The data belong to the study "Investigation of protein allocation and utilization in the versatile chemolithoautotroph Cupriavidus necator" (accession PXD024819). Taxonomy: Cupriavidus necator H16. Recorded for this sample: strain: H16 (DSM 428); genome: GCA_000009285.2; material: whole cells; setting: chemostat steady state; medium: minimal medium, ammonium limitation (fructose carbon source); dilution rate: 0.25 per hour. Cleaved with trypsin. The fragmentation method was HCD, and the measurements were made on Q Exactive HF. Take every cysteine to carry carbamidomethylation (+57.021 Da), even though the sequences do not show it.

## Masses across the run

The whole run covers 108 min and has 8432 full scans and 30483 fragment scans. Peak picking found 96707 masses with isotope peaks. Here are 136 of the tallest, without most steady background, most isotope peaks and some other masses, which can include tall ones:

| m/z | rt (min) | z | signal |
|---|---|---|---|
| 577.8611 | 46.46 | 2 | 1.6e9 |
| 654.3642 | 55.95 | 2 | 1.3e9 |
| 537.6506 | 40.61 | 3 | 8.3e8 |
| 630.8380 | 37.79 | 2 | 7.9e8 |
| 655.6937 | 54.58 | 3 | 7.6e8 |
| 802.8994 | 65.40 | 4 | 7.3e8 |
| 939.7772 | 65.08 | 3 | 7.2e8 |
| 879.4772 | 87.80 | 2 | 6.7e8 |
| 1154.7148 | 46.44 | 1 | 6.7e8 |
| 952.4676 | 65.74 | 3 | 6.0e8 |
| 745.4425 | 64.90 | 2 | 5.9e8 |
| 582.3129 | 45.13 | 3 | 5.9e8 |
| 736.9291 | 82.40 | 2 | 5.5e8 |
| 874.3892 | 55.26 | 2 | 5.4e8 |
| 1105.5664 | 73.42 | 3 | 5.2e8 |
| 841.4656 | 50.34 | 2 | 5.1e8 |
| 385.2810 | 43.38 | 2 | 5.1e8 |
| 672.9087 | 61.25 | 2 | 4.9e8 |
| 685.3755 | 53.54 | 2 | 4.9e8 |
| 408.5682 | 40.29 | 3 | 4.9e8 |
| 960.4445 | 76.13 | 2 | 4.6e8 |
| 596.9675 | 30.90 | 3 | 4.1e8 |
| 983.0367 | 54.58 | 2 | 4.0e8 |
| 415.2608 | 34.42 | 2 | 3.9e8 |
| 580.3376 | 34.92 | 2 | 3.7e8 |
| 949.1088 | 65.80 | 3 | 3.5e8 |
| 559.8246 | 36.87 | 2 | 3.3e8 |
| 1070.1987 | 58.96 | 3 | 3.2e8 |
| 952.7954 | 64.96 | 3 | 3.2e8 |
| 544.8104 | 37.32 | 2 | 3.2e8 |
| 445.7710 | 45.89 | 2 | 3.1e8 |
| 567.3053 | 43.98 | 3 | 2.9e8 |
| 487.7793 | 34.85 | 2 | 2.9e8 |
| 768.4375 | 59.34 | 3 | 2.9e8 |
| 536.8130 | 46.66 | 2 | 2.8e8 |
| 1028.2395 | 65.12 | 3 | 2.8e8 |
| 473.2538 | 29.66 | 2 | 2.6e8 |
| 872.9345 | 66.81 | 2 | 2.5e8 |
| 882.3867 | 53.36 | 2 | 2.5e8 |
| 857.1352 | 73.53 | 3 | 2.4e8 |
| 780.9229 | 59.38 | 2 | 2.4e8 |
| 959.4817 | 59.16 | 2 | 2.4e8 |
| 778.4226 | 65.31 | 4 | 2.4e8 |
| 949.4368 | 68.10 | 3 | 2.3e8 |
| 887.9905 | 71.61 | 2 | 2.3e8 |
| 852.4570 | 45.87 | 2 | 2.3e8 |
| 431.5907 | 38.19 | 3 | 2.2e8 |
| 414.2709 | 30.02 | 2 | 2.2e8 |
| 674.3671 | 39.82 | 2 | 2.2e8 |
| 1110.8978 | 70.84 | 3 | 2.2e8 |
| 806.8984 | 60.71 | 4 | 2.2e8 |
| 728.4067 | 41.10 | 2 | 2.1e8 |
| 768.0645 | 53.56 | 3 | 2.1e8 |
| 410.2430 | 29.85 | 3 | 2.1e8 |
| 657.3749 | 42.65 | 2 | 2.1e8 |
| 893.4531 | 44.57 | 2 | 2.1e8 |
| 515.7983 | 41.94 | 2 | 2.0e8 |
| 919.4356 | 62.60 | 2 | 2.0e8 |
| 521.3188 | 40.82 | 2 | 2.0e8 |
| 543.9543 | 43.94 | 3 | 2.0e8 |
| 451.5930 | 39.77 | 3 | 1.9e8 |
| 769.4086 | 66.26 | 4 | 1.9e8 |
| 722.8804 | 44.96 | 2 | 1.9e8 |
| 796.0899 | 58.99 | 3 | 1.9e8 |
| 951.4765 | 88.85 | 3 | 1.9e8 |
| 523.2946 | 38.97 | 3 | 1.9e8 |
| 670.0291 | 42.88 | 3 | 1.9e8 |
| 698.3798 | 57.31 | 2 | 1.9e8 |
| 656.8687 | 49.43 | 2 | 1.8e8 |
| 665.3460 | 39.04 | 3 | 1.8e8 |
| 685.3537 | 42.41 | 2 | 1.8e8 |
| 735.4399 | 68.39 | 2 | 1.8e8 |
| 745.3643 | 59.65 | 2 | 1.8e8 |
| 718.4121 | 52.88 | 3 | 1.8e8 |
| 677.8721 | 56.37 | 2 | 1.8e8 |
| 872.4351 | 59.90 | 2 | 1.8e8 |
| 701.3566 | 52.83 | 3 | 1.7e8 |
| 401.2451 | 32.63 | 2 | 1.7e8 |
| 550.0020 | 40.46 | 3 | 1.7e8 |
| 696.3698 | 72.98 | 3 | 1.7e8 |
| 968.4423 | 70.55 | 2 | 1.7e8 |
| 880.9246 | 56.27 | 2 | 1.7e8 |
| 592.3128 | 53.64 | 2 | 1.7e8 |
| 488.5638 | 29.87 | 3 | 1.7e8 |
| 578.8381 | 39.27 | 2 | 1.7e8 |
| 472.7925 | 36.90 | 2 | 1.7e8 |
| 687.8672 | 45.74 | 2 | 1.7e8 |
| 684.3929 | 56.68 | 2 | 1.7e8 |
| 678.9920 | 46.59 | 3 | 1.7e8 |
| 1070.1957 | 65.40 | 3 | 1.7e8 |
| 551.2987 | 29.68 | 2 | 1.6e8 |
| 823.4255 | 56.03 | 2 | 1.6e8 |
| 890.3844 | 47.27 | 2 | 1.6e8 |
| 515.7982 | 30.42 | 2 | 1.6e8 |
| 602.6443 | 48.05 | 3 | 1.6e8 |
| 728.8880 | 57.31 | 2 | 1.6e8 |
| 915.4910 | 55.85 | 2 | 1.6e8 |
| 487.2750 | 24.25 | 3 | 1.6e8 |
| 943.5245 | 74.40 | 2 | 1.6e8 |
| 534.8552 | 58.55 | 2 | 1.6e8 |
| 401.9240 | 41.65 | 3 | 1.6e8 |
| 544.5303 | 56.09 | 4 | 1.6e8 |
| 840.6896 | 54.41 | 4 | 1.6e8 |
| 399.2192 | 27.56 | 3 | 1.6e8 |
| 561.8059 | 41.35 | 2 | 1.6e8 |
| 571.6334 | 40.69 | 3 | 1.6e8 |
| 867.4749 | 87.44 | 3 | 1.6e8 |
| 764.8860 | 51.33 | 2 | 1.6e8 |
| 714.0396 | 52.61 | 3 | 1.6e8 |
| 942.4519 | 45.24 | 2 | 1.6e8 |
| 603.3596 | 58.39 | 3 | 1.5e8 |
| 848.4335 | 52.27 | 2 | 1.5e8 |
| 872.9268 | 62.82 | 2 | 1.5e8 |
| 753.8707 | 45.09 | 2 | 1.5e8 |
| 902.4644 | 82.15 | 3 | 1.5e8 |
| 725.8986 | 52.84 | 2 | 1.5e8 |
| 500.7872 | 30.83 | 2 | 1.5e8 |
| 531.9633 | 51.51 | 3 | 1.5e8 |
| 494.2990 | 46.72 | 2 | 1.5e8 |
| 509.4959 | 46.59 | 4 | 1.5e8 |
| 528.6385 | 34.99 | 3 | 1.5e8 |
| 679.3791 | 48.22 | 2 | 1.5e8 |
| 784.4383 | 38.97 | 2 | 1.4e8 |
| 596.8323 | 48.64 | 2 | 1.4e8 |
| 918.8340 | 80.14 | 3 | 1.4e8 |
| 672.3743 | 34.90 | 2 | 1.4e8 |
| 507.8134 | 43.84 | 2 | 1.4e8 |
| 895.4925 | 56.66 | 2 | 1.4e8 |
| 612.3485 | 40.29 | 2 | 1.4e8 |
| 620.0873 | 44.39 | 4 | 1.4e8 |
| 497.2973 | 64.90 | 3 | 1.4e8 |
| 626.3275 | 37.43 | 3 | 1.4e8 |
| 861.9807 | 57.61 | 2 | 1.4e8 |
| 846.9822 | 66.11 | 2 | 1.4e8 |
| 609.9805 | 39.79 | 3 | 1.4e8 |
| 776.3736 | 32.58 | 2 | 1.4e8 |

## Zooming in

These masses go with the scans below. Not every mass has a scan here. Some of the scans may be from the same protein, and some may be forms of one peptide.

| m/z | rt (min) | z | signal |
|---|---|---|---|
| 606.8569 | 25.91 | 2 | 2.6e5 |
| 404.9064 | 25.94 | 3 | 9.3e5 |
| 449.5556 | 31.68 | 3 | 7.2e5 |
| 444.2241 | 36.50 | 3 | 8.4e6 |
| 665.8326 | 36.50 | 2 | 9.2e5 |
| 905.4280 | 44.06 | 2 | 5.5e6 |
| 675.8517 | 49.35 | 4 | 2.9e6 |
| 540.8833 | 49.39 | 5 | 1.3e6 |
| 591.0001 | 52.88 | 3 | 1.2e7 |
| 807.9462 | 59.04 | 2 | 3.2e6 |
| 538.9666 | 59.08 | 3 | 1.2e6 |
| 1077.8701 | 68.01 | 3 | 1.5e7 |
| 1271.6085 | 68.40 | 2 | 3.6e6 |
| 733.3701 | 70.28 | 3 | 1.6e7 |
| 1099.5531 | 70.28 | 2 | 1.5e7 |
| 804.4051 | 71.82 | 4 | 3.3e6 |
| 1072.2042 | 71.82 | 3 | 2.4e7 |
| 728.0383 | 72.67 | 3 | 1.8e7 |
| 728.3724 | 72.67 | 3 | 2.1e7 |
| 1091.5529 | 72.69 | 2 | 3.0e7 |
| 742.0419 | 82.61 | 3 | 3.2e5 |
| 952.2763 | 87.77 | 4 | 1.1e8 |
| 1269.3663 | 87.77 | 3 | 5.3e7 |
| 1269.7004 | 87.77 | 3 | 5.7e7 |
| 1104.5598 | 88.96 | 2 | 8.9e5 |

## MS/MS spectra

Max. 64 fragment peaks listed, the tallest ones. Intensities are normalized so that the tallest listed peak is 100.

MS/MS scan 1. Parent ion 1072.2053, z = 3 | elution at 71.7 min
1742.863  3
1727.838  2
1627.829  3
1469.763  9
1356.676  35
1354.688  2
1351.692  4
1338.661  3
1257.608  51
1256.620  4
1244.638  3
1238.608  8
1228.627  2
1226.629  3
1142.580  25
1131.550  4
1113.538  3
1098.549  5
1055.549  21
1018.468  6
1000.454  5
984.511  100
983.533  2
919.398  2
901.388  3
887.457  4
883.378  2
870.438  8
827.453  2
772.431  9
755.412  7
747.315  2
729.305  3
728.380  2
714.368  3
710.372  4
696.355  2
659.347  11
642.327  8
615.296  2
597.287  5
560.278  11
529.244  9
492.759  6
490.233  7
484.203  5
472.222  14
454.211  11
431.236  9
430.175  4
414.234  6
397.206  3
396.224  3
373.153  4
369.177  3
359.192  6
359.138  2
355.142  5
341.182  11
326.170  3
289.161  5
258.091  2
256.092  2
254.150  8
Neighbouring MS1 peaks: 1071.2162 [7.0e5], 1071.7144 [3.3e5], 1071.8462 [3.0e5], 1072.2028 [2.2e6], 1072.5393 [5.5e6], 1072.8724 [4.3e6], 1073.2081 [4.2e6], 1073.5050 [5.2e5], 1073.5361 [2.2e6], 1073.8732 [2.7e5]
Match: ATVSMPCTAVLIDLDGTLVDSAPDIVEAANR, confident
Marked peaks: 289.161 = y2 | 431.236 = y4 | 560.278 = y5 | 659.347 = y6 | 772.431 = y7 | 887.457 = y8 | 984.511 = y9 | 492.759 = y9(2+) | 1055.549 = y10 | 1142.580 = y11 | 1257.608 = y12 | 1356.676 = y13 | 1469.763 = y14 | 1627.829 = y16 | 1742.863 = y17 | 359.192 = b4 | 490.233 = b5 | 747.315 = b7 | 919.398 = b9 | 1018.468 = b10 | 1131.550 = b11 | 1244.638 = b12 | 870.438 = y8-NH3 | 1338.661 = y13-H2O | 254.150 = b3-H2O | 341.182 = b4-H2O | 472.222 = b5-H2O | 729.305 = b7-H2O | 901.388 = b9-H2O | 1000.454 = b10-H2O | 1113.538 = b11-H2O | 1226.629 = b12-H2O | 1727.838 = b17-H2O | 258.091 = internal PC | 326.170 = internal PDI | 359.138 = internal PCT | 397.206 = internal APDI | 430.175 = internal PCTA | 529.244 = internal PCTAV | 642.327 = internal PCTAVL

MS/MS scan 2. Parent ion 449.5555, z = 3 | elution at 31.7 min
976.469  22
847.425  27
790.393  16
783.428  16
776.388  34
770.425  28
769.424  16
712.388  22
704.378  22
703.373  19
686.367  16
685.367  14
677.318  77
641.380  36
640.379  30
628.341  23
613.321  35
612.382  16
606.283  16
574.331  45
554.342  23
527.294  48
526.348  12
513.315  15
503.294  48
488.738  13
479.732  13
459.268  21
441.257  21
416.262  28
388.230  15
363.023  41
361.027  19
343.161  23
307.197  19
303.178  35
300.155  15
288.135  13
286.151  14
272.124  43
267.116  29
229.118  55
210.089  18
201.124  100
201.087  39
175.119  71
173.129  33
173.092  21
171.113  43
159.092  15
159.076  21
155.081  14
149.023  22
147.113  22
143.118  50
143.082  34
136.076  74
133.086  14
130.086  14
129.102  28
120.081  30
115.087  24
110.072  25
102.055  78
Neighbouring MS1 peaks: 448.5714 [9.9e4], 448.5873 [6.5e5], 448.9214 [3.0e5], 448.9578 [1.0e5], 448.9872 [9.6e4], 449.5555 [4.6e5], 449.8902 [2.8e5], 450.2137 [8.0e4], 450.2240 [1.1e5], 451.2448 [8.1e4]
Match: VEAAEAVAM(+15.99)FHR, confident
Marked peaks: 175.119 = y1 | 606.283 = y4 | 677.318 = y5 | 776.388 = y6 | 847.425 = y7 | 976.469 = y8 | 488.738 = y8(2+) | 229.118 = b2 | 300.155 = b3 | 613.321 = y5-CH4SO | 712.388 = y6-CH4SO | 783.428 = y7-CH4SO | 479.732 = y8-H2O(2+) | 201.124 = a2 | 272.124 = internal EAA | 343.161 = internal AAEA | 102.055 = imm. E | 110.072 = imm. H | 120.081 = imm. F

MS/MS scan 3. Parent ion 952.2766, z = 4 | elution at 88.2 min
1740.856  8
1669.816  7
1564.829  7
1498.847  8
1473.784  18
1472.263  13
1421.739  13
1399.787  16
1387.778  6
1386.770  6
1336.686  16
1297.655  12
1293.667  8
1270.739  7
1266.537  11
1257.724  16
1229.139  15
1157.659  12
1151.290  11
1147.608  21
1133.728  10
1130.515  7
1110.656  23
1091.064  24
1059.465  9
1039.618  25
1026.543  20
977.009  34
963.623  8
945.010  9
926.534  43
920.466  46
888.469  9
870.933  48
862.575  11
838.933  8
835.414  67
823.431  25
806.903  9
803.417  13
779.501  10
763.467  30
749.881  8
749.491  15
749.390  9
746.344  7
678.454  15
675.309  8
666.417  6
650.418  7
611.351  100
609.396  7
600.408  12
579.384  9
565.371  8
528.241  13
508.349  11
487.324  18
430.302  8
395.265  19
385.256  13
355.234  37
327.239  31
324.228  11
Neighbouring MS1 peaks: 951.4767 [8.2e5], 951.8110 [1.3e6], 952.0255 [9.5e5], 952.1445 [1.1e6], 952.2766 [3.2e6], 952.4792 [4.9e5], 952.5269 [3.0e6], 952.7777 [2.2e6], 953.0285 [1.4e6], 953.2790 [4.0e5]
Match: ALAVPLLALTGLSQYLEVLVAGDSIAQM(+15.99)KPDPEPLR isolated at M+1, confident
Marked peaks: 385.256 = y3 | 611.351 = y5 | 823.431 = y7 | 1297.655 = y11 | 749.390 = y13(2+) | 806.903 = y14(2+) | 1669.816 = y15 | 835.414 = y15(2+) | 1740.856 = y16 | 870.933 = y16(2+) | 920.466 = y17(2+) | 977.009 = y18(2+) | 1026.543 = y19(2+) | 1091.064 = y20(2+) | 1147.608 = y21(2+) | 1229.139 = y22(2+) | 1336.686 = y24(2+) | 1421.739 = y26(2+) | 1472.263 = y27(2+) | 355.234 = b4 | 565.371 = b6 | 678.454 = b7 | 749.491 = b8 | 862.575 = b9 | 963.623 = b10 | 1133.728 = b12 | 803.417 = y15-CH4SO(2+) | 838.933 = y16-CH4SO(2+) | 888.469 = y17-CH4SO(2+) | 945.010 = y18-CH4SO(2+) | 327.239 = a4 | 324.228 = internal PLL | 395.265 = internal PLLA | 508.349 = internal PLLAL | 609.396 = internal PLLALT

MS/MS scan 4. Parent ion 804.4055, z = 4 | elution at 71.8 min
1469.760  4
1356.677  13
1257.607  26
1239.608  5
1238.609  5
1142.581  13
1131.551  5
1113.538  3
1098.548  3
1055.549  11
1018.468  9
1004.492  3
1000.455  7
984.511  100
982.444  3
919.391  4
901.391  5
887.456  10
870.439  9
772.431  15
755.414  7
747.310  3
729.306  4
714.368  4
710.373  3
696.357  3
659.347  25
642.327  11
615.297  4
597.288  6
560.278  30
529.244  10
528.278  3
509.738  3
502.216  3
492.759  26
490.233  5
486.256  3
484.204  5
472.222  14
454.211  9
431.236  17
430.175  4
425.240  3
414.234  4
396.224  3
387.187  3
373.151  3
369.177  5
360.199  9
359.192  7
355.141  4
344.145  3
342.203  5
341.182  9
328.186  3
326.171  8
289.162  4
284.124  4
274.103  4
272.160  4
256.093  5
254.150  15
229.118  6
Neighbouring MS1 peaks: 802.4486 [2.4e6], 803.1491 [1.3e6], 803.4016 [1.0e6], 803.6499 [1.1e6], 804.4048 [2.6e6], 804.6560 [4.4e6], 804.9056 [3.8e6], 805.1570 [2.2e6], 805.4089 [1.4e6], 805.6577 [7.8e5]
The same neutral mass as scan 1, in a different charge state and at about the same time. The peaks in common include scan 1's y8, y9, y9(2+), y10, y11, y12, y13 and y14.
Match: ATVSMPCTAVLIDLDGTLVDSAPDIVEAANR, confident
Marked peaks: 289.162 = y2 | 360.199 = y3 | 431.236 = y4 | 560.278 = y5 | 659.347 = y6 | 772.431 = y7 | 887.456 = y8 | 984.511 = y9 | 492.759 = y9(2+) | 1055.549 = y10 | 528.278 = y10(2+) | 1142.581 = y11 | 1257.607 = y12 | 1356.677 = y13 | 1469.760 = y14 | 272.160 = b3 | 359.192 = b4 | 490.233 = b5 | 747.310 = b7 | 1018.468 = b10 | 1131.551 = b11 | 870.439 = y8-NH3 | 254.150 = b3-H2O | 341.182 = b4-H2O | 472.222 = b5-H2O | 729.306 = b7-H2O | 901.391 = b9-H2O | 1000.455 = b10-H2O | 1113.538 = b11-H2O | 229.118 = internal ID | 256.093 = internal DGT-H2O | 274.103 = internal DGT | 284.124 = internal APD | 326.171 = internal PDI | 328.186 = internal LVD | 342.203 = internal LID | 344.145 = internal DLD | 387.187 = internal LDGT | 425.240 = internal PDIV | 430.175 = internal PCTA | 529.244 = internal PCTAV | 642.327 = internal PCTAVL

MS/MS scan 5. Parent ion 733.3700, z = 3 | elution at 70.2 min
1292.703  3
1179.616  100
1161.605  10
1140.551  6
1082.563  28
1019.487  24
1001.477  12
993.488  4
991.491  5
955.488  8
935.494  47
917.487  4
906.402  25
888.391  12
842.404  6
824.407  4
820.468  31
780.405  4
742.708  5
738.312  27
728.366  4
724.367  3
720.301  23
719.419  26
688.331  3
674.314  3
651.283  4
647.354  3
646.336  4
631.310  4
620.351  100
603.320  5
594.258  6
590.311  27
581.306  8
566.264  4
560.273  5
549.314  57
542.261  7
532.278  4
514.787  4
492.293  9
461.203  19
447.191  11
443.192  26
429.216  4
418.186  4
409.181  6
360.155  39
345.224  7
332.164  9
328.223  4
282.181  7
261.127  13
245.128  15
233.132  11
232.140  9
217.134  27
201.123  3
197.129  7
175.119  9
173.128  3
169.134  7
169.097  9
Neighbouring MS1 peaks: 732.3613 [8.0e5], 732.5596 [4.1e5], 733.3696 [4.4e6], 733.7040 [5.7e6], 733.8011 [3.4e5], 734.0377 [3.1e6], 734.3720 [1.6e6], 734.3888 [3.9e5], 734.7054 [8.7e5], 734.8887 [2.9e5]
Match: M(+15.99)LADFGSPALPFDTVAGFIGR, confident
Marked peaks: 175.119 = y1 | 232.140 = y2 | 345.224 = y3 | 492.293 = y4 | 549.314 = y5 | 620.351 = y6 | 719.419 = y7 | 820.468 = y8 | 935.494 = y9 | 1082.563 = y10 | 1179.616 = y11 | 590.311 = y11(2+) | 1292.703 = y12 | 261.127 = b2 | 332.164 = b3 | 447.191 = b4 | 594.258 = b5 | 651.283 = b6 | 738.312 = b7 | 906.402 = b9 | 1019.487 = b10 | 603.320 = y6-NH3 | 917.487 = y9-H2O | 1161.605 = y11-H2O | 581.306 = y11-H2O(2+) | 197.129 = b2-CH4SO | 674.314 = b7-CH4SO | 720.301 = b7-H2O | 842.404 = b9-CH4SO | 888.391 = b9-H2O | 955.488 = b10-CH4SO | 1001.477 = b10-H2O | 233.132 = a2 | 566.264 = a5 | 991.491 = a10 | 169.097 = internal PA | 173.128 = internal TV-CO | 201.123 = internal TV | 217.134 = internal PF-CO | 245.128 = internal PF | 282.181 = internal PAL | 360.155 = internal PFD | 461.203 = internal PFDT | 560.273 = internal PFDTV | 631.310 = internal PFDTVA

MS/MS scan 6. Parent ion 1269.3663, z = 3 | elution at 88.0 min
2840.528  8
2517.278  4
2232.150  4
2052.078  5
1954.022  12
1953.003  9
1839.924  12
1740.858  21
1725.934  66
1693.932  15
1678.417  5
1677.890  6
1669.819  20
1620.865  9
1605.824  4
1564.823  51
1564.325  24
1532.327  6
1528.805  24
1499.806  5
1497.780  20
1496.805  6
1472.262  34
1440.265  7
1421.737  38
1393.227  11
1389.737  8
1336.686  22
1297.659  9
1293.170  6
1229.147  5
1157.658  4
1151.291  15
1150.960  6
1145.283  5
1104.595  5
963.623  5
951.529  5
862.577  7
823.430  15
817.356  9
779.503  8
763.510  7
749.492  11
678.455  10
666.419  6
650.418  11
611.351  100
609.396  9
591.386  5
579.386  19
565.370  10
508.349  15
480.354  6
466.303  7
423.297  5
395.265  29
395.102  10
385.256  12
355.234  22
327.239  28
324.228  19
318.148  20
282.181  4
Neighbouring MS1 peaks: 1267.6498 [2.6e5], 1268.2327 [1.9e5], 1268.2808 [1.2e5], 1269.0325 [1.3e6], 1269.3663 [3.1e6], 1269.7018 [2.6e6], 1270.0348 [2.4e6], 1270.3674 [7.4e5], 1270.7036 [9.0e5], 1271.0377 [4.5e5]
Match: ALAVPLLALTGLSQYLEVLVAGDSIAQM(+15.99)KPDPEPLR isolated at M+1, confident
Marked peaks: 385.256 = y3 | 611.351 = y5 | 823.430 = y7 | 951.529 = y8 | 1297.659 = y11 | 1497.780 = y13 | 1669.819 = y15 | 1740.858 = y16 | 1839.924 = y17 | 1953.003 = y18 | 2052.078 = y19 | 1229.147 = y22(2+) | 1293.170 = y23(2+) | 1336.686 = y24(2+) | 1393.227 = y25(2+) | 1421.737 = y26(2+) | 1472.262 = y27(2+) | 1528.805 = y28(2+) | 1564.325 = y29(2+) | 1620.865 = y30(2+) | 1725.934 = y32(2+) | 355.234 = b4 | 565.370 = b6 | 678.455 = b7 | 749.492 = b8 | 862.577 = b9 | 963.623 = b10 | 1605.824 = y15-CH4SO | 1389.737 = y26-CH4SO(2+) | 1440.265 = y27-CH4SO(2+) | 1496.805 = y28-CH4SO(2+) | 1532.327 = y29-CH4SO(2+) | 1693.932 = y32-CH4SO(2+) | 327.239 = a4 | 324.228 = internal PLL | 395.265 = internal PLLA | 423.297 = internal VPLL | 508.349 = internal PLLAL | 609.396 = internal PLLALT | 1564.823 = y29(2+) M+1 | 1954.022 = y18 M+1

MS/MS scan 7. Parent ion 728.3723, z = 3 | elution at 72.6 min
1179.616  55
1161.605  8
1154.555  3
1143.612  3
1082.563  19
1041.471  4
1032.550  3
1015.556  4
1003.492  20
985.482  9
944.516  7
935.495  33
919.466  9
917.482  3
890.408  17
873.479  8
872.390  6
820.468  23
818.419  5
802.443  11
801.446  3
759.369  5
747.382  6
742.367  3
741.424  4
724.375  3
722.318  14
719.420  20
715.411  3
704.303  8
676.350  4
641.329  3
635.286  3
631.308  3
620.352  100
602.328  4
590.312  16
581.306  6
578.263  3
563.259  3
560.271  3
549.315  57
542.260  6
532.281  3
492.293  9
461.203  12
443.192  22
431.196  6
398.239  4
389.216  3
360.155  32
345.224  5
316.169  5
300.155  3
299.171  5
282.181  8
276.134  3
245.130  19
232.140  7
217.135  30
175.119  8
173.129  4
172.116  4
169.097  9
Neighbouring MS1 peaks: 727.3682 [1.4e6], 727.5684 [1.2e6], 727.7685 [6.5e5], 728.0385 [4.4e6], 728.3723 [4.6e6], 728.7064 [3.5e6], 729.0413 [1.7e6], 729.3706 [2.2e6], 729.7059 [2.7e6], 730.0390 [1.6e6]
Match: MLADFGSPALPFDTVAGFIGR isolated at M+1, confident
Marked peaks: 175.119 = y1 | 232.140 = y2 | 345.224 = y3 | 492.293 = y4 | 549.315 = y5 | 620.352 = y6 | 719.420 = y7 | 820.468 = y8 | 935.495 = y9 | 1082.563 = y10 | 1179.616 = y11 | 590.312 = y11(2+) | 245.130 = b2 | 316.169 = b3 | 431.196 = b4 | 578.263 = b5 | 635.286 = b6 | 722.318 = b7 | 890.408 = b9 | 1003.492 = b10 | 917.482 = y9-H2O | 1161.605 = y11-H2O | 581.306 = y11-H2O(2+) | 704.303 = b7-H2O | 872.390 = b9-H2O | 985.482 = b10-H2O | 217.135 = a2 | 169.097 = internal PA | 276.134 = internal AGF | 282.181 = internal PAL | 300.155 = internal LAD | 360.155 = internal PFD | 389.216 = internal AGFI | 461.203 = internal PFDT | 560.271 = internal PFDTV | 631.308 = internal PFDTVA | 641.329 = internal PALPFD

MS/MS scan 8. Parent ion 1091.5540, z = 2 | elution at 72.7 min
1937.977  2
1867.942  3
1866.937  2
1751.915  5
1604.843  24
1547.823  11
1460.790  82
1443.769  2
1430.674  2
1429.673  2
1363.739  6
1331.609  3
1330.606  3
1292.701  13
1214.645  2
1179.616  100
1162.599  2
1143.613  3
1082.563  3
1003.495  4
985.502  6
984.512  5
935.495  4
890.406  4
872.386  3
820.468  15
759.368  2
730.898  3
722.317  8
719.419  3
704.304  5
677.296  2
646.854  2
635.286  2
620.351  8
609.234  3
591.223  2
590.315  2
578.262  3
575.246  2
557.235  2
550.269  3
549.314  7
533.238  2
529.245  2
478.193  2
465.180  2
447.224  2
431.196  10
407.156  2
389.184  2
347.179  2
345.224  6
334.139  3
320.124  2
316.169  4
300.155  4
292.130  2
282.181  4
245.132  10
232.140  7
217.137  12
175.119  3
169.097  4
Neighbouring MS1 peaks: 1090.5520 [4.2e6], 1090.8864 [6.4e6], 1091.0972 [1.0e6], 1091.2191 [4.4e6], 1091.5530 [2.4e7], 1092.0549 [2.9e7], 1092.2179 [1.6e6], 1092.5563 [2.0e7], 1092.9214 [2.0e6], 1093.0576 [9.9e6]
Relative to scan 5, the neutral mass is about 15.99 Da lighter. Shared peaks include that scan's y6, y7, y8, y9, y10, y11, y11(2+) and y12. Moved by the same mass: scan 5's b2 to 245.132, b3 to 316.169, b4 to 431.196, b5 to 578.262, b6 to 635.286.
Match: MLADFGSPALPFDTVAGFIGR, confident
Marked peaks: 175.119 = y1 | 232.140 = y2 | 345.224 = y3 | 549.314 = y5 | 620.351 = y6 | 719.419 = y7 | 820.468 = y8 | 935.495 = y9 | 1082.563 = y10 | 1179.616 = y11 | 590.315 = y11(2+) | 1292.701 = y12 | 646.854 = y12(2+) | 1363.739 = y13 | 1460.790 = y14 | 730.898 = y14(2+) | 1547.823 = y15 | 1604.843 = y16 | 1751.915 = y17 | 1866.937 = y18 | 1937.977 = y19 | 245.132 = b2 | 316.169 = b3 | 431.196 = b4 | 578.262 = b5 | 635.286 = b6 | 722.317 = b7 | 890.406 = b9 | 1003.495 = b10 | 1162.599 = y11-NH3 | 1443.769 = y14-NH3 | 704.304 = b7-H2O | 217.137 = a2 | 550.269 = a5 | 169.097 = internal PA | 282.181 = internal PAL | 292.130 = internal FGS | 300.155 = internal LAD | 320.124 = internal DFG | 334.139 = internal ADF | 389.184 = internal FGSP | 407.156 = internal DFGS | 447.224 = internal LADF | 1867.942 = y18 M+1

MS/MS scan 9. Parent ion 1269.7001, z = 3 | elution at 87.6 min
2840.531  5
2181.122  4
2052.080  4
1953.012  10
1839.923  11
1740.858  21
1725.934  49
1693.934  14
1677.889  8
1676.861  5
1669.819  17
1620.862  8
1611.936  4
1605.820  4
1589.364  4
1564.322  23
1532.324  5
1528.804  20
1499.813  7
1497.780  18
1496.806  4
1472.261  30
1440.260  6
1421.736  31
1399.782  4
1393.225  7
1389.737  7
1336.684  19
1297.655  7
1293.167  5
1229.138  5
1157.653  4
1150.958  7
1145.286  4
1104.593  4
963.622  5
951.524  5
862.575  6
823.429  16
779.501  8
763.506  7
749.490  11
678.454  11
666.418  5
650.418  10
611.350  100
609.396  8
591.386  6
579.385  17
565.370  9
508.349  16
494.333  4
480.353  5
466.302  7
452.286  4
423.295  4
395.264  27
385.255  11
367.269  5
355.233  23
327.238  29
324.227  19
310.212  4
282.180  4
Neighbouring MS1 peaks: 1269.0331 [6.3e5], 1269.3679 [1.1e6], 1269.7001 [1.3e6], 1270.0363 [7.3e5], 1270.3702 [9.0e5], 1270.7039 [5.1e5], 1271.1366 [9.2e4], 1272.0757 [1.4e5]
Match: ALAVPLLALTGLSQYLEVLVAGDSIAQM(+15.99)KPDPEPLR isolated at M+2, confident
Marked peaks: 385.255 = y3 | 611.350 = y5 | 823.429 = y7 | 951.524 = y8 | 1297.655 = y11 | 1497.780 = y13 | 1669.819 = y15 | 1740.858 = y16 | 1839.923 = y17 | 1953.012 = y18 | 2052.080 = y19 | 2181.122 = y20 | 1229.138 = y22(2+) | 1293.167 = y23(2+) | 1336.684 = y24(2+) | 1393.225 = y25(2+) | 1421.736 = y26(2+) | 1472.261 = y27(2+) | 1528.804 = y28(2+) | 1564.322 = y29(2+) | 1620.862 = y30(2+) | 1725.934 = y32(2+) | 355.233 = b4 | 452.286 = b5 | 565.370 = b6 | 678.454 = b7 | 749.490 = b8 | 862.575 = b9 | 963.622 = b10 | 1605.820 = y15-CH4SO | 1676.861 = y16-CH4SO | 1389.737 = y26-CH4SO(2+) | 1440.260 = y27-CH4SO(2+) | 1496.806 = y28-CH4SO(2+) | 1532.324 = y29-CH4SO(2+) | 1693.934 = y32-CH4SO(2+) | 1589.364 = b31-NH3(2+) | 327.238 = a4 | 310.212 = internal VPL | 324.227 = internal PLL | 395.264 = internal PLLA | 423.295 = internal VPLL | 508.349 = internal PLLAL | 609.396 = internal PLLALT

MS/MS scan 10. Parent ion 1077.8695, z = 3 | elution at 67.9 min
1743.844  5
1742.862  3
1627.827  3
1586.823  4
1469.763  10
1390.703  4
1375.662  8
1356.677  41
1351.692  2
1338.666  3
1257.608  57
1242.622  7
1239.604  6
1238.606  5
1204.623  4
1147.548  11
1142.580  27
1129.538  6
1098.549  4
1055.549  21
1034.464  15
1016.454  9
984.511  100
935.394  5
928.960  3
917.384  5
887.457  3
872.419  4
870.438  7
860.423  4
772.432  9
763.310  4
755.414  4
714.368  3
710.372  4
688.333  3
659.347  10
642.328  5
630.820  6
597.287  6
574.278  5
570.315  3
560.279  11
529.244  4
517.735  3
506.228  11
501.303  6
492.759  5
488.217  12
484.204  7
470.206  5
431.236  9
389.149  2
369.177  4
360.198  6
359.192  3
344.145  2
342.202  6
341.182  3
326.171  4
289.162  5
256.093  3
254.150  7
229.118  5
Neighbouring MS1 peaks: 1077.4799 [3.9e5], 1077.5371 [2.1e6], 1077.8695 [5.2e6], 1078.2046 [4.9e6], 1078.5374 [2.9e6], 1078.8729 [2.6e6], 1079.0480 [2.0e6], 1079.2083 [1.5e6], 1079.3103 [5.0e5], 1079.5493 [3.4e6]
Match: ATVSM(+15.99)PCTAVLIDLDGTLVDSAPDIVEAANR isolated at M+1, confident
Marked peaks: 289.162 = y2 | 360.198 = y3 | 431.236 = y4 | 560.279 = y5 | 659.347 = y6 | 772.432 = y7 | 887.457 = y8 | 984.511 = y9 | 492.759 = y9(2+) | 1055.549 = y10 | 1142.580 = y11 | 1257.608 = y12 | 1356.677 = y13 | 1469.763 = y14 | 1627.827 = y16 | 1742.862 = y17 | 359.192 = b4 | 506.228 = b5 | 763.310 = b7 | 935.394 = b9 | 1034.464 = b10 | 1147.548 = b11 | 1375.662 = b13 | 870.438 = y8-NH3 | 1239.604 = y12-H2O | 1338.666 = y13-H2O | 254.150 = b3-H2O | 341.182 = b4-H2O | 488.217 = b5-H2O | 917.384 = b9-H2O | 1016.454 = b10-H2O | 1129.538 = b11-H2O | 1242.622 = b12-H2O | 229.118 = internal ID | 326.171 = internal PDI | 342.202 = internal LID | 344.145 = internal DLD | 529.244 = internal PCTAV | 642.328 = internal PCTAVL

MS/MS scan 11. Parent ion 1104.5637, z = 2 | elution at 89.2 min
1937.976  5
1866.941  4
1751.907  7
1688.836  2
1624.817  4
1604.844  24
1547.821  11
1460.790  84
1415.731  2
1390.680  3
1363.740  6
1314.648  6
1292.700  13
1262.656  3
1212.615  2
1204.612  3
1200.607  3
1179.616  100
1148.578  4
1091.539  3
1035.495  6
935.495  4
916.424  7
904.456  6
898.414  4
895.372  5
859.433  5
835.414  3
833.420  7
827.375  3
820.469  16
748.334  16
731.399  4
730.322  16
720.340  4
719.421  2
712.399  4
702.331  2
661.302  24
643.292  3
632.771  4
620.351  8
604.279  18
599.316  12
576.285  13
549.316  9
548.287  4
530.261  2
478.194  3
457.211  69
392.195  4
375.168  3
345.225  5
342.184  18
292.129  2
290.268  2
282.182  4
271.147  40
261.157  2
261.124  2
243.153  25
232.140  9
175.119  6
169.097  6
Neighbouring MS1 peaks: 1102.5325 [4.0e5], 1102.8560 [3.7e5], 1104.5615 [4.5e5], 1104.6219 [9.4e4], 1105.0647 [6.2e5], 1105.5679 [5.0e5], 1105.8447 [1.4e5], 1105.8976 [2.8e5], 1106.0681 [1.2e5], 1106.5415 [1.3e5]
Compared with scan 8, the neutral mass is about 26.02 Da heavier. The peaks in common include scan 8's y12, y13, y14, y15, y16, y17, y18 and y19. Moved by the same mass: that scan's b2 to 271.147, b3 to 342.184, b4 to 457.211, b5 to 604.279, b6 to 661.302.
Match: (+26.02)-MLADFGSPALPFDTVAGFIGR, probable
Marked peaks: 175.119 = y1 | 232.140 = y2 | 345.225 = y3 | 549.316 = y5 | 620.351 = y6 | 719.421 = y7 | 820.469 = y8 | 935.495 = y9 | 1179.616 = y11 | 1292.700 = y12 | 1363.740 = y13 | 1460.790 = y14 | 1547.821 = y15 | 1604.844 = y16 | 1751.907 = y17 | 1866.941 = y18 | 1937.976 = y19 | 271.147 = b2 | 342.184 = b3 | 457.211 = b4 | 604.279 = b5 | 661.302 = b6 | 748.334 = b7 | 916.424 = b9 | 643.292 = b6-H2O | 730.322 = b7-H2O | 827.375 = b8-H2O | 898.414 = b9-H2O | 243.153 = a2 | 576.285 = a5 | 720.340 = a7 | 169.097 = internal PA | 282.182 = internal PAL | 292.129 = internal FGS

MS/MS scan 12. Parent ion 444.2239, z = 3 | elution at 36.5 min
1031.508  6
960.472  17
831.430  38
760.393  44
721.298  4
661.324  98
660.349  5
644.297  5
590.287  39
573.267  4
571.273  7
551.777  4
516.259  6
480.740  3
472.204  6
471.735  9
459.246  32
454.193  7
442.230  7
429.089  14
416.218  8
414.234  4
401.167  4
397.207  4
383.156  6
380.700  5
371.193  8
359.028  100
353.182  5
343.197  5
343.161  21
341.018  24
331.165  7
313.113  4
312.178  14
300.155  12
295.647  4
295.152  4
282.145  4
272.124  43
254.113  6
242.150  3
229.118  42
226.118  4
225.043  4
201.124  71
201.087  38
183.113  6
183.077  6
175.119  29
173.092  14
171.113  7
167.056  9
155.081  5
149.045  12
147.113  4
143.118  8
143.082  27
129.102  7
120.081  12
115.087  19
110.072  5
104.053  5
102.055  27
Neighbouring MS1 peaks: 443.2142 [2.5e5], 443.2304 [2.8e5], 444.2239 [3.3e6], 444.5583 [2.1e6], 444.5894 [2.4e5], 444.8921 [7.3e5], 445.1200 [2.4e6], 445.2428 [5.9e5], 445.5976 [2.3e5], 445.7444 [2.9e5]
Compared with scan 2, this peptide measures about 15.99 Da lighter. Recurring here: scan 2's b2, b3 and y1. Shifted by that mass: that scan's y4 to 590.287, y5 to 661.324, y6 to 760.393, y7 to 831.430, y8 to 960.472.
Match: VEAAEAVAMFHR, confident
Marked peaks: 175.119 = y1 | 312.178 = y2 | 459.246 = y3 | 590.287 = y4 | 295.647 = y4(2+) | 661.324 = y5 | 331.165 = y5(2+) | 760.393 = y6 | 380.700 = y6(2+) | 831.430 = y7 | 416.218 = y7(2+) | 960.472 = y8 | 480.740 = y8(2+) | 1031.508 = y9 | 516.259 = y9(2+) | 551.777 = y10(2+) | 229.118 = b2 | 300.155 = b3 | 371.193 = b4 | 571.273 = b6 | 295.152 = y2-NH3 | 644.297 = y5-NH3 | 471.735 = y8-H2O(2+) | 282.145 = b3-H2O | 353.182 = b4-H2O | 201.124 = a2 | 343.197 = a4 | 115.087 = internal AA-CO | 143.082 = internal AA | 143.118 = internal AV-CO | 171.113 = internal AV | 173.092 = internal EA-CO | 183.077 = internal EA-H2O | 201.087 = internal EA | 242.150 = internal AVA | 254.113 = internal EAA-H2O | 272.124 = internal EAA | 343.161 = internal AAEA | 401.167 = internal EAAE | 102.055 = imm. E | 104.053 = imm. M | 110.072 = imm. H | 120.081 = imm. F

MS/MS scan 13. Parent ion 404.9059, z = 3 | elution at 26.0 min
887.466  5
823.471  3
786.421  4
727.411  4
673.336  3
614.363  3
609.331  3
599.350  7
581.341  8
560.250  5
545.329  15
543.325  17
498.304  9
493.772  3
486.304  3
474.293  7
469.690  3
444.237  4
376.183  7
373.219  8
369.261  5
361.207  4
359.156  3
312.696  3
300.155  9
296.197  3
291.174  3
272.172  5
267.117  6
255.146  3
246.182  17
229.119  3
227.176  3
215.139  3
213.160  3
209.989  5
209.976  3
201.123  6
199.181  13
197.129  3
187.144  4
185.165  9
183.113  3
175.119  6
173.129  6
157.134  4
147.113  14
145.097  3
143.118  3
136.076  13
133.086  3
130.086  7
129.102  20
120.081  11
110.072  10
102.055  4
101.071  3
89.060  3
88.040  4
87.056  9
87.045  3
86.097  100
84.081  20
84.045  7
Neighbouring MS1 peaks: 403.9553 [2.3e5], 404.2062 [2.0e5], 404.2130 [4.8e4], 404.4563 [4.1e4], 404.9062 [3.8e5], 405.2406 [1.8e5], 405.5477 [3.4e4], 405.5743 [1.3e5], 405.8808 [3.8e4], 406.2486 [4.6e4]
Match: RVLETAGLTPR, confident
Marked peaks: 175.119 = y1 | 272.172 = y2 | 373.219 = y3 | 486.304 = y4 | 543.325 = y5 | 614.363 = y6 | 369.261 = b3 | 498.304 = b4 | 599.350 = b5 | 727.411 = b7 | 255.146 = y2-NH3 | 120.081 = b2-NH3(2+) | 581.341 = b5-H2O | 291.174 = b5-H2O(2+) | 823.471 = b8-NH3 | 359.156 = internal ETAG | 84.045 = imm. E-H2O | 86.097 = imm. L/I | 102.055 = imm. E
Likely co-fragmented peptide: ILVTLLHEM(+15.99)K, 3+, precursor 404.91. Ions: 147.113 = y1 | 227.176 = b2 | 560.250 = y4 | 673.336 = y5 | 786.421 = y6 | 887.466 = y7

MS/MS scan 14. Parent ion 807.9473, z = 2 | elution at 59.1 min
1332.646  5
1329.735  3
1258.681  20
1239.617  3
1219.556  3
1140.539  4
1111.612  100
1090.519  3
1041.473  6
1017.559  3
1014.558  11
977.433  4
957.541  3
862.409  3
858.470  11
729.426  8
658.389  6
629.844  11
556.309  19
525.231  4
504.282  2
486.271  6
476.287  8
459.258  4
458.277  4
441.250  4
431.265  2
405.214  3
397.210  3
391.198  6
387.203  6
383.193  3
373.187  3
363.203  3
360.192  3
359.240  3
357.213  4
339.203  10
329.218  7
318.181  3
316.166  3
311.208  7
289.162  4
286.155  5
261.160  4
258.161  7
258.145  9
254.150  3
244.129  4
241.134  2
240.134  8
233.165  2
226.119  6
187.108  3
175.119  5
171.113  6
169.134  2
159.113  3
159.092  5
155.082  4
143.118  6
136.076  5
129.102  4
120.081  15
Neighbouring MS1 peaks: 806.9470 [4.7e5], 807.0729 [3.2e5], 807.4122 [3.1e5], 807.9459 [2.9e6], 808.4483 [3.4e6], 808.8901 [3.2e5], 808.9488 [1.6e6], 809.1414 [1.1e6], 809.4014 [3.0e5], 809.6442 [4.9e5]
Match: LGSVFPGVEAGLEALR, confident
Marked peaks: 175.119 = y1 | 359.240 = y3 | 658.389 = y6 | 729.426 = y7 | 858.470 = y8 | 957.541 = y9 | 1014.558 = y10 | 1111.612 = y11 | 556.309 = y11(2+) | 1258.681 = y12 | 629.844 = y12(2+) | 171.113 = b2 | 258.145 = b3 | 357.213 = b4 | 504.282 = b5 | 240.134 = b3-H2O | 339.203 = b4-H2O | 486.271 = b5-H2O | 143.118 = a2 | 329.218 = a4 | 476.287 = a5 | 155.082 = internal PG | 159.113 = internal SV-CO | 187.108 = internal SV | 226.119 = internal GSV-H2O | 244.129 = internal GSV | 254.150 = internal PGV | 383.193 = internal PGVE | 391.198 = internal GSVF | 120.081 = imm. F

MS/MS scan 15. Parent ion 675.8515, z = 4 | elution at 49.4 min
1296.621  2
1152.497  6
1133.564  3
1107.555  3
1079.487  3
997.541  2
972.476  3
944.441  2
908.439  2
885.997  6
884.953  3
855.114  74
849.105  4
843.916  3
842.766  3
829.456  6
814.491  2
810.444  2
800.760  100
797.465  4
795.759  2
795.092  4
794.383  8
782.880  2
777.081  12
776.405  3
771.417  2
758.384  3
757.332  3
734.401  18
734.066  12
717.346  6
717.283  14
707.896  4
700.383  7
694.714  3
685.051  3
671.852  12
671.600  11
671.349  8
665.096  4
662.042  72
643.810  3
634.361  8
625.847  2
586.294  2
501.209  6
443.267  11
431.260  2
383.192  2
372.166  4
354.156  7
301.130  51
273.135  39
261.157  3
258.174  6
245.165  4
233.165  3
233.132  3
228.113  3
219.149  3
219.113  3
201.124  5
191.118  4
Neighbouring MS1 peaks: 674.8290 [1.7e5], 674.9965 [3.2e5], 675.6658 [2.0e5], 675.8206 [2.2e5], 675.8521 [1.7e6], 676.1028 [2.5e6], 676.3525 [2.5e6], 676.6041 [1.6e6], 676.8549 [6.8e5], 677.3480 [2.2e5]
Match: HYAETN(+0.98)GRLGSVFPGVEAGLEALRR, confident
Marked peaks: 258.174 = y4(2+) | 814.491 = y7 | 443.267 = y8(2+) | 634.361 = y12(2+) | 707.896 = y13(2+) | 829.456 = y16(2+) | 885.997 = y17(2+) | 662.042 = y19(3+) | 700.383 = y20(3+) | 734.066 = y21(3+) | 777.081 = y22(3+) | 800.760 = y23(3+) | 855.114 = y24(3+) | 301.130 = b2 | 372.166 = b3 | 501.209 = b4 | 717.283 = b6 | 643.810 = b12(2+) | 717.346 = b13(2+) | 794.383 = b15(2+) | 843.916 = b16(2+) | 908.439 = b17(2+) | 842.766 = b24(3+) | 797.465 = y7-NH3 | 997.541 = y9-NH3 | 625.847 = y12-NH3(2+) | 354.156 = b3-H2O | 273.135 = a2 | 671.349 = precursor-H2O(4+) | 671.600 = precursor-NH3(4+) | 383.192 = internal PGVE | 671.852 = precursor-NH3(4+) M+1 | 734.401 = y21(3+) M+1

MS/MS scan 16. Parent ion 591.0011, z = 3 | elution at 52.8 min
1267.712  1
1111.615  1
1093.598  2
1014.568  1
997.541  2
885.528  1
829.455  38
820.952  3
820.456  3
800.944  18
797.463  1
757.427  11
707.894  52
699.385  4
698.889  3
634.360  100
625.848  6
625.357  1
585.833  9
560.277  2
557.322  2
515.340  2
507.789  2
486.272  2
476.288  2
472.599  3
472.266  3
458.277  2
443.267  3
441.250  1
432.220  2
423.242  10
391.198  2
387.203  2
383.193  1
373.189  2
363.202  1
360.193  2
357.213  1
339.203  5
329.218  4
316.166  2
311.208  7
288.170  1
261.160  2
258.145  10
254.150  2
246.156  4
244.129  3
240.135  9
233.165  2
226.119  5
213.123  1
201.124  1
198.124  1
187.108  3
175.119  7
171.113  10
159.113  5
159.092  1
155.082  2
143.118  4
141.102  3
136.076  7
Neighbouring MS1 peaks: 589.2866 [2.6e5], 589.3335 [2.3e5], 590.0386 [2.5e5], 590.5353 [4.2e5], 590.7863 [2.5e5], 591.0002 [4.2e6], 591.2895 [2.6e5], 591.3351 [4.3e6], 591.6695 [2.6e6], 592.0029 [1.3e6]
Compared with scan 14, this peptide measures about 156.10 Da heavier. Shared peaks include scan 14's b2, b3, b4 and y1. Moved by the same mass, divided by the ion's charge: that scan's y3 to 515.340 (y4 here), y7 to 885.528 (y8 here), y8 to 1014.568 (y9 here), y11 to 1267.712 (y12 here), y11(2+) to 634.360 (y12(2+) here).
Match: LGSVFPGVEAGLEALRR, confident
Marked peaks: 175.119 = y1 | 515.340 = y4 | 885.528 = y8 | 443.267 = y8(2+) | 1014.568 = y9 | 507.789 = y9(2+) | 557.322 = y10(2+) | 585.833 = y11(2+) | 1267.712 = y12 | 634.360 = y12(2+) | 707.894 = y13(2+) | 800.944 = y15(2+) | 829.455 = y16(2+) | 171.113 = b2 | 258.145 = b3 | 357.213 = b4 | 757.427 = b8 | 797.463 = y7-NH3 | 997.541 = y9-NH3 | 625.357 = y12-H2O(2+) | 625.848 = y12-NH3(2+) | 698.889 = y13-H2O(2+) | 699.385 = y13-NH3(2+) | 820.456 = y16-H2O(2+) | 240.135 = b3-H2O | 339.203 = b4-H2O | 486.272 = b5-H2O | 143.118 = a2 | 329.218 = a4 | 155.082 = internal PG | 159.113 = internal SV-CO | 187.108 = internal SV | 226.119 = internal GSV-H2O | 244.129 = internal GSV | 254.150 = internal PGV | 383.193 = internal PGVE | 391.198 = internal GSVF | 820.952 = y16-H2O(2+) M+1

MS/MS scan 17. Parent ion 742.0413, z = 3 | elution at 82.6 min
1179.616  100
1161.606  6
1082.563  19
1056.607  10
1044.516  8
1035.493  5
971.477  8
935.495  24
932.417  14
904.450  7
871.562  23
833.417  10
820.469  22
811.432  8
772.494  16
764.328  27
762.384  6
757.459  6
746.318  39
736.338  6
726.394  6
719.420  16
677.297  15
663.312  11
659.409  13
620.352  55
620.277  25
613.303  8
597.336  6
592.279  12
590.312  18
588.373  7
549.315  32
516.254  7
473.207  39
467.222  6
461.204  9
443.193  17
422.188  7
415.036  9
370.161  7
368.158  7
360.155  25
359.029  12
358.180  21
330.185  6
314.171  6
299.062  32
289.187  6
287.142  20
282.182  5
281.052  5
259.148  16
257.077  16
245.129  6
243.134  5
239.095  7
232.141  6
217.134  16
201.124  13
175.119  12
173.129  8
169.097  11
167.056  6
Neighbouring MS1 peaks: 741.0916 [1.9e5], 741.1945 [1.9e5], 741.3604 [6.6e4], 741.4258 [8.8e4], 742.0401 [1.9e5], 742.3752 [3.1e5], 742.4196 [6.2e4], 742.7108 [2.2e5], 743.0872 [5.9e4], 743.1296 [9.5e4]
Compared with scan 11, this peptide measures about 15.99 Da heavier. The peaks in common include scan 11's y1, y2, y5, y6, y7, y8, y9 and y11. Moved by the same mass: scan 11's b2 to 287.142, b3 to 358.180, b4 to 473.207, b5 to 620.277, b6 to 677.297.
Match: (+26.02)-M(+15.99)LADFGSPALPFDTVAGFIGR, probable
Marked peaks: 175.119 = y1 | 232.141 = y2 | 549.315 = y5 | 620.352 = y6 | 719.420 = y7 | 820.469 = y8 | 935.495 = y9 | 1082.563 = y10 | 1179.616 = y11 | 590.312 = y11(2+) | 287.142 = b2 | 358.180 = b3 | 473.207 = b4 | 620.277 = b5 | 677.297 = b6 | 764.328 = b7 | 932.417 = b9 | 1161.606 = y11-H2O | 613.303 = b6-CH4SO | 746.318 = b7-H2O | 259.148 = a2 | 330.185 = a3 | 592.279 = a5 | 736.338 = a7 | 169.097 = internal PA | 173.129 = internal TV-CO | 201.124 = internal TV | 217.134 = internal PF-CO | 245.129 = internal PF | 282.182 = internal PAL | 360.155 = internal PFD | 461.204 = internal PFDT

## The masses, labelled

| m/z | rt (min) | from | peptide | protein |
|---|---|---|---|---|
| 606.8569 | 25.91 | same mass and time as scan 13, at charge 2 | RVLETAGLTPR | cbbZC |
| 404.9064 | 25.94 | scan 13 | RVLETAGLTPR | cbbZC |
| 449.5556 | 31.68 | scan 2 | VEAAEAVAM(+15.99)FHR | cbbZC |
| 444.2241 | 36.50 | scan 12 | VEAAEAVAMFHR | cbbZC |
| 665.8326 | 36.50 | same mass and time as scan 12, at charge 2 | VEAAEAVAMFHR | cbbZC |
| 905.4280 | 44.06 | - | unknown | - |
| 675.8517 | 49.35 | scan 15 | HYAETN(+0.98)GRLGSVFPGVEAGLEALRR | cbbZC |
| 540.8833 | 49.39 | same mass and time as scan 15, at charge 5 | HYAETN(+0.98)GRLGSVFPGVEAGLEALRR | cbbZC |
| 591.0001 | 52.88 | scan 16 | LGSVFPGVEAGLEALRR | cbbZC |
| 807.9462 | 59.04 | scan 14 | LGSVFPGVEAGLEALR | cbbZC |
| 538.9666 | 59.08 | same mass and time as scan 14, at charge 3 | LGSVFPGVEAGLEALR | cbbZC |
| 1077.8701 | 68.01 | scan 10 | ATVSM(+15.99)PCTAVLIDLDGTLVDSAPDIVEAANR isolated at M+1 | cbbZC |
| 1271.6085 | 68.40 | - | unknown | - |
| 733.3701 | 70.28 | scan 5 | M(+15.99)LADFGSPALPFDTVAGFIGR | cbbZC |
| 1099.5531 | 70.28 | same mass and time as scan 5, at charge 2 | M(+15.99)LADFGSPALPFDTVAGFIGR | cbbZC |
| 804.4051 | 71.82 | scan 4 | ATVSMPCTAVLIDLDGTLVDSAPDIVEAANR | cbbZC |
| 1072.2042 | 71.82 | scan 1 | ATVSMPCTAVLIDLDGTLVDSAPDIVEAANR | cbbZC |
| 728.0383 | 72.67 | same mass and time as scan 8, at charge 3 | MLADFGSPALPFDTVAGFIGR | cbbZC |
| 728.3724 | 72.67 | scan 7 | MLADFGSPALPFDTVAGFIGR isolated at M+1 | cbbZC |
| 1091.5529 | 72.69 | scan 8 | MLADFGSPALPFDTVAGFIGR | cbbZC |
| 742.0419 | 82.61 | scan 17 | (+26.02)-M(+15.99)LADFGSPALPFDTVAGFIGR | cbbZC |
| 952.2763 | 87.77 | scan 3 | ALAVPLLALTGLSQYLEVLVAGDSIAQM(+15.99)KPDPEPLR isolated at M+1 | cbbZC (or a close relative) |
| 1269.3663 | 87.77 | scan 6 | ALAVPLLALTGLSQYLEVLVAGDSIAQM(+15.99)KPDPEPLR isolated at M+1 | cbbZC (or a close relative) |
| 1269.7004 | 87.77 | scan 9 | ALAVPLLALTGLSQYLEVLVAGDSIAQM(+15.99)KPDPEPLR isolated at M+2 | cbbZC (or a close relative) |
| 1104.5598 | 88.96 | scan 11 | (+26.02)-MLADFGSPALPFDTVAGFIGR | cbbZC |

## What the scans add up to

- Scans 1, 2, 3, 4, 5, 6, 7, 8, 9, 10, 11, 12, 13, 14, 15, 16 and 17: 8 peptides of Phosphoglycolate phosphatase, chromosomal (cbbZC, P40852). These scans cover residues 2-53, 61-108 and 122-157 of its 231 residues. 1 of the peptides could also come from a close relative.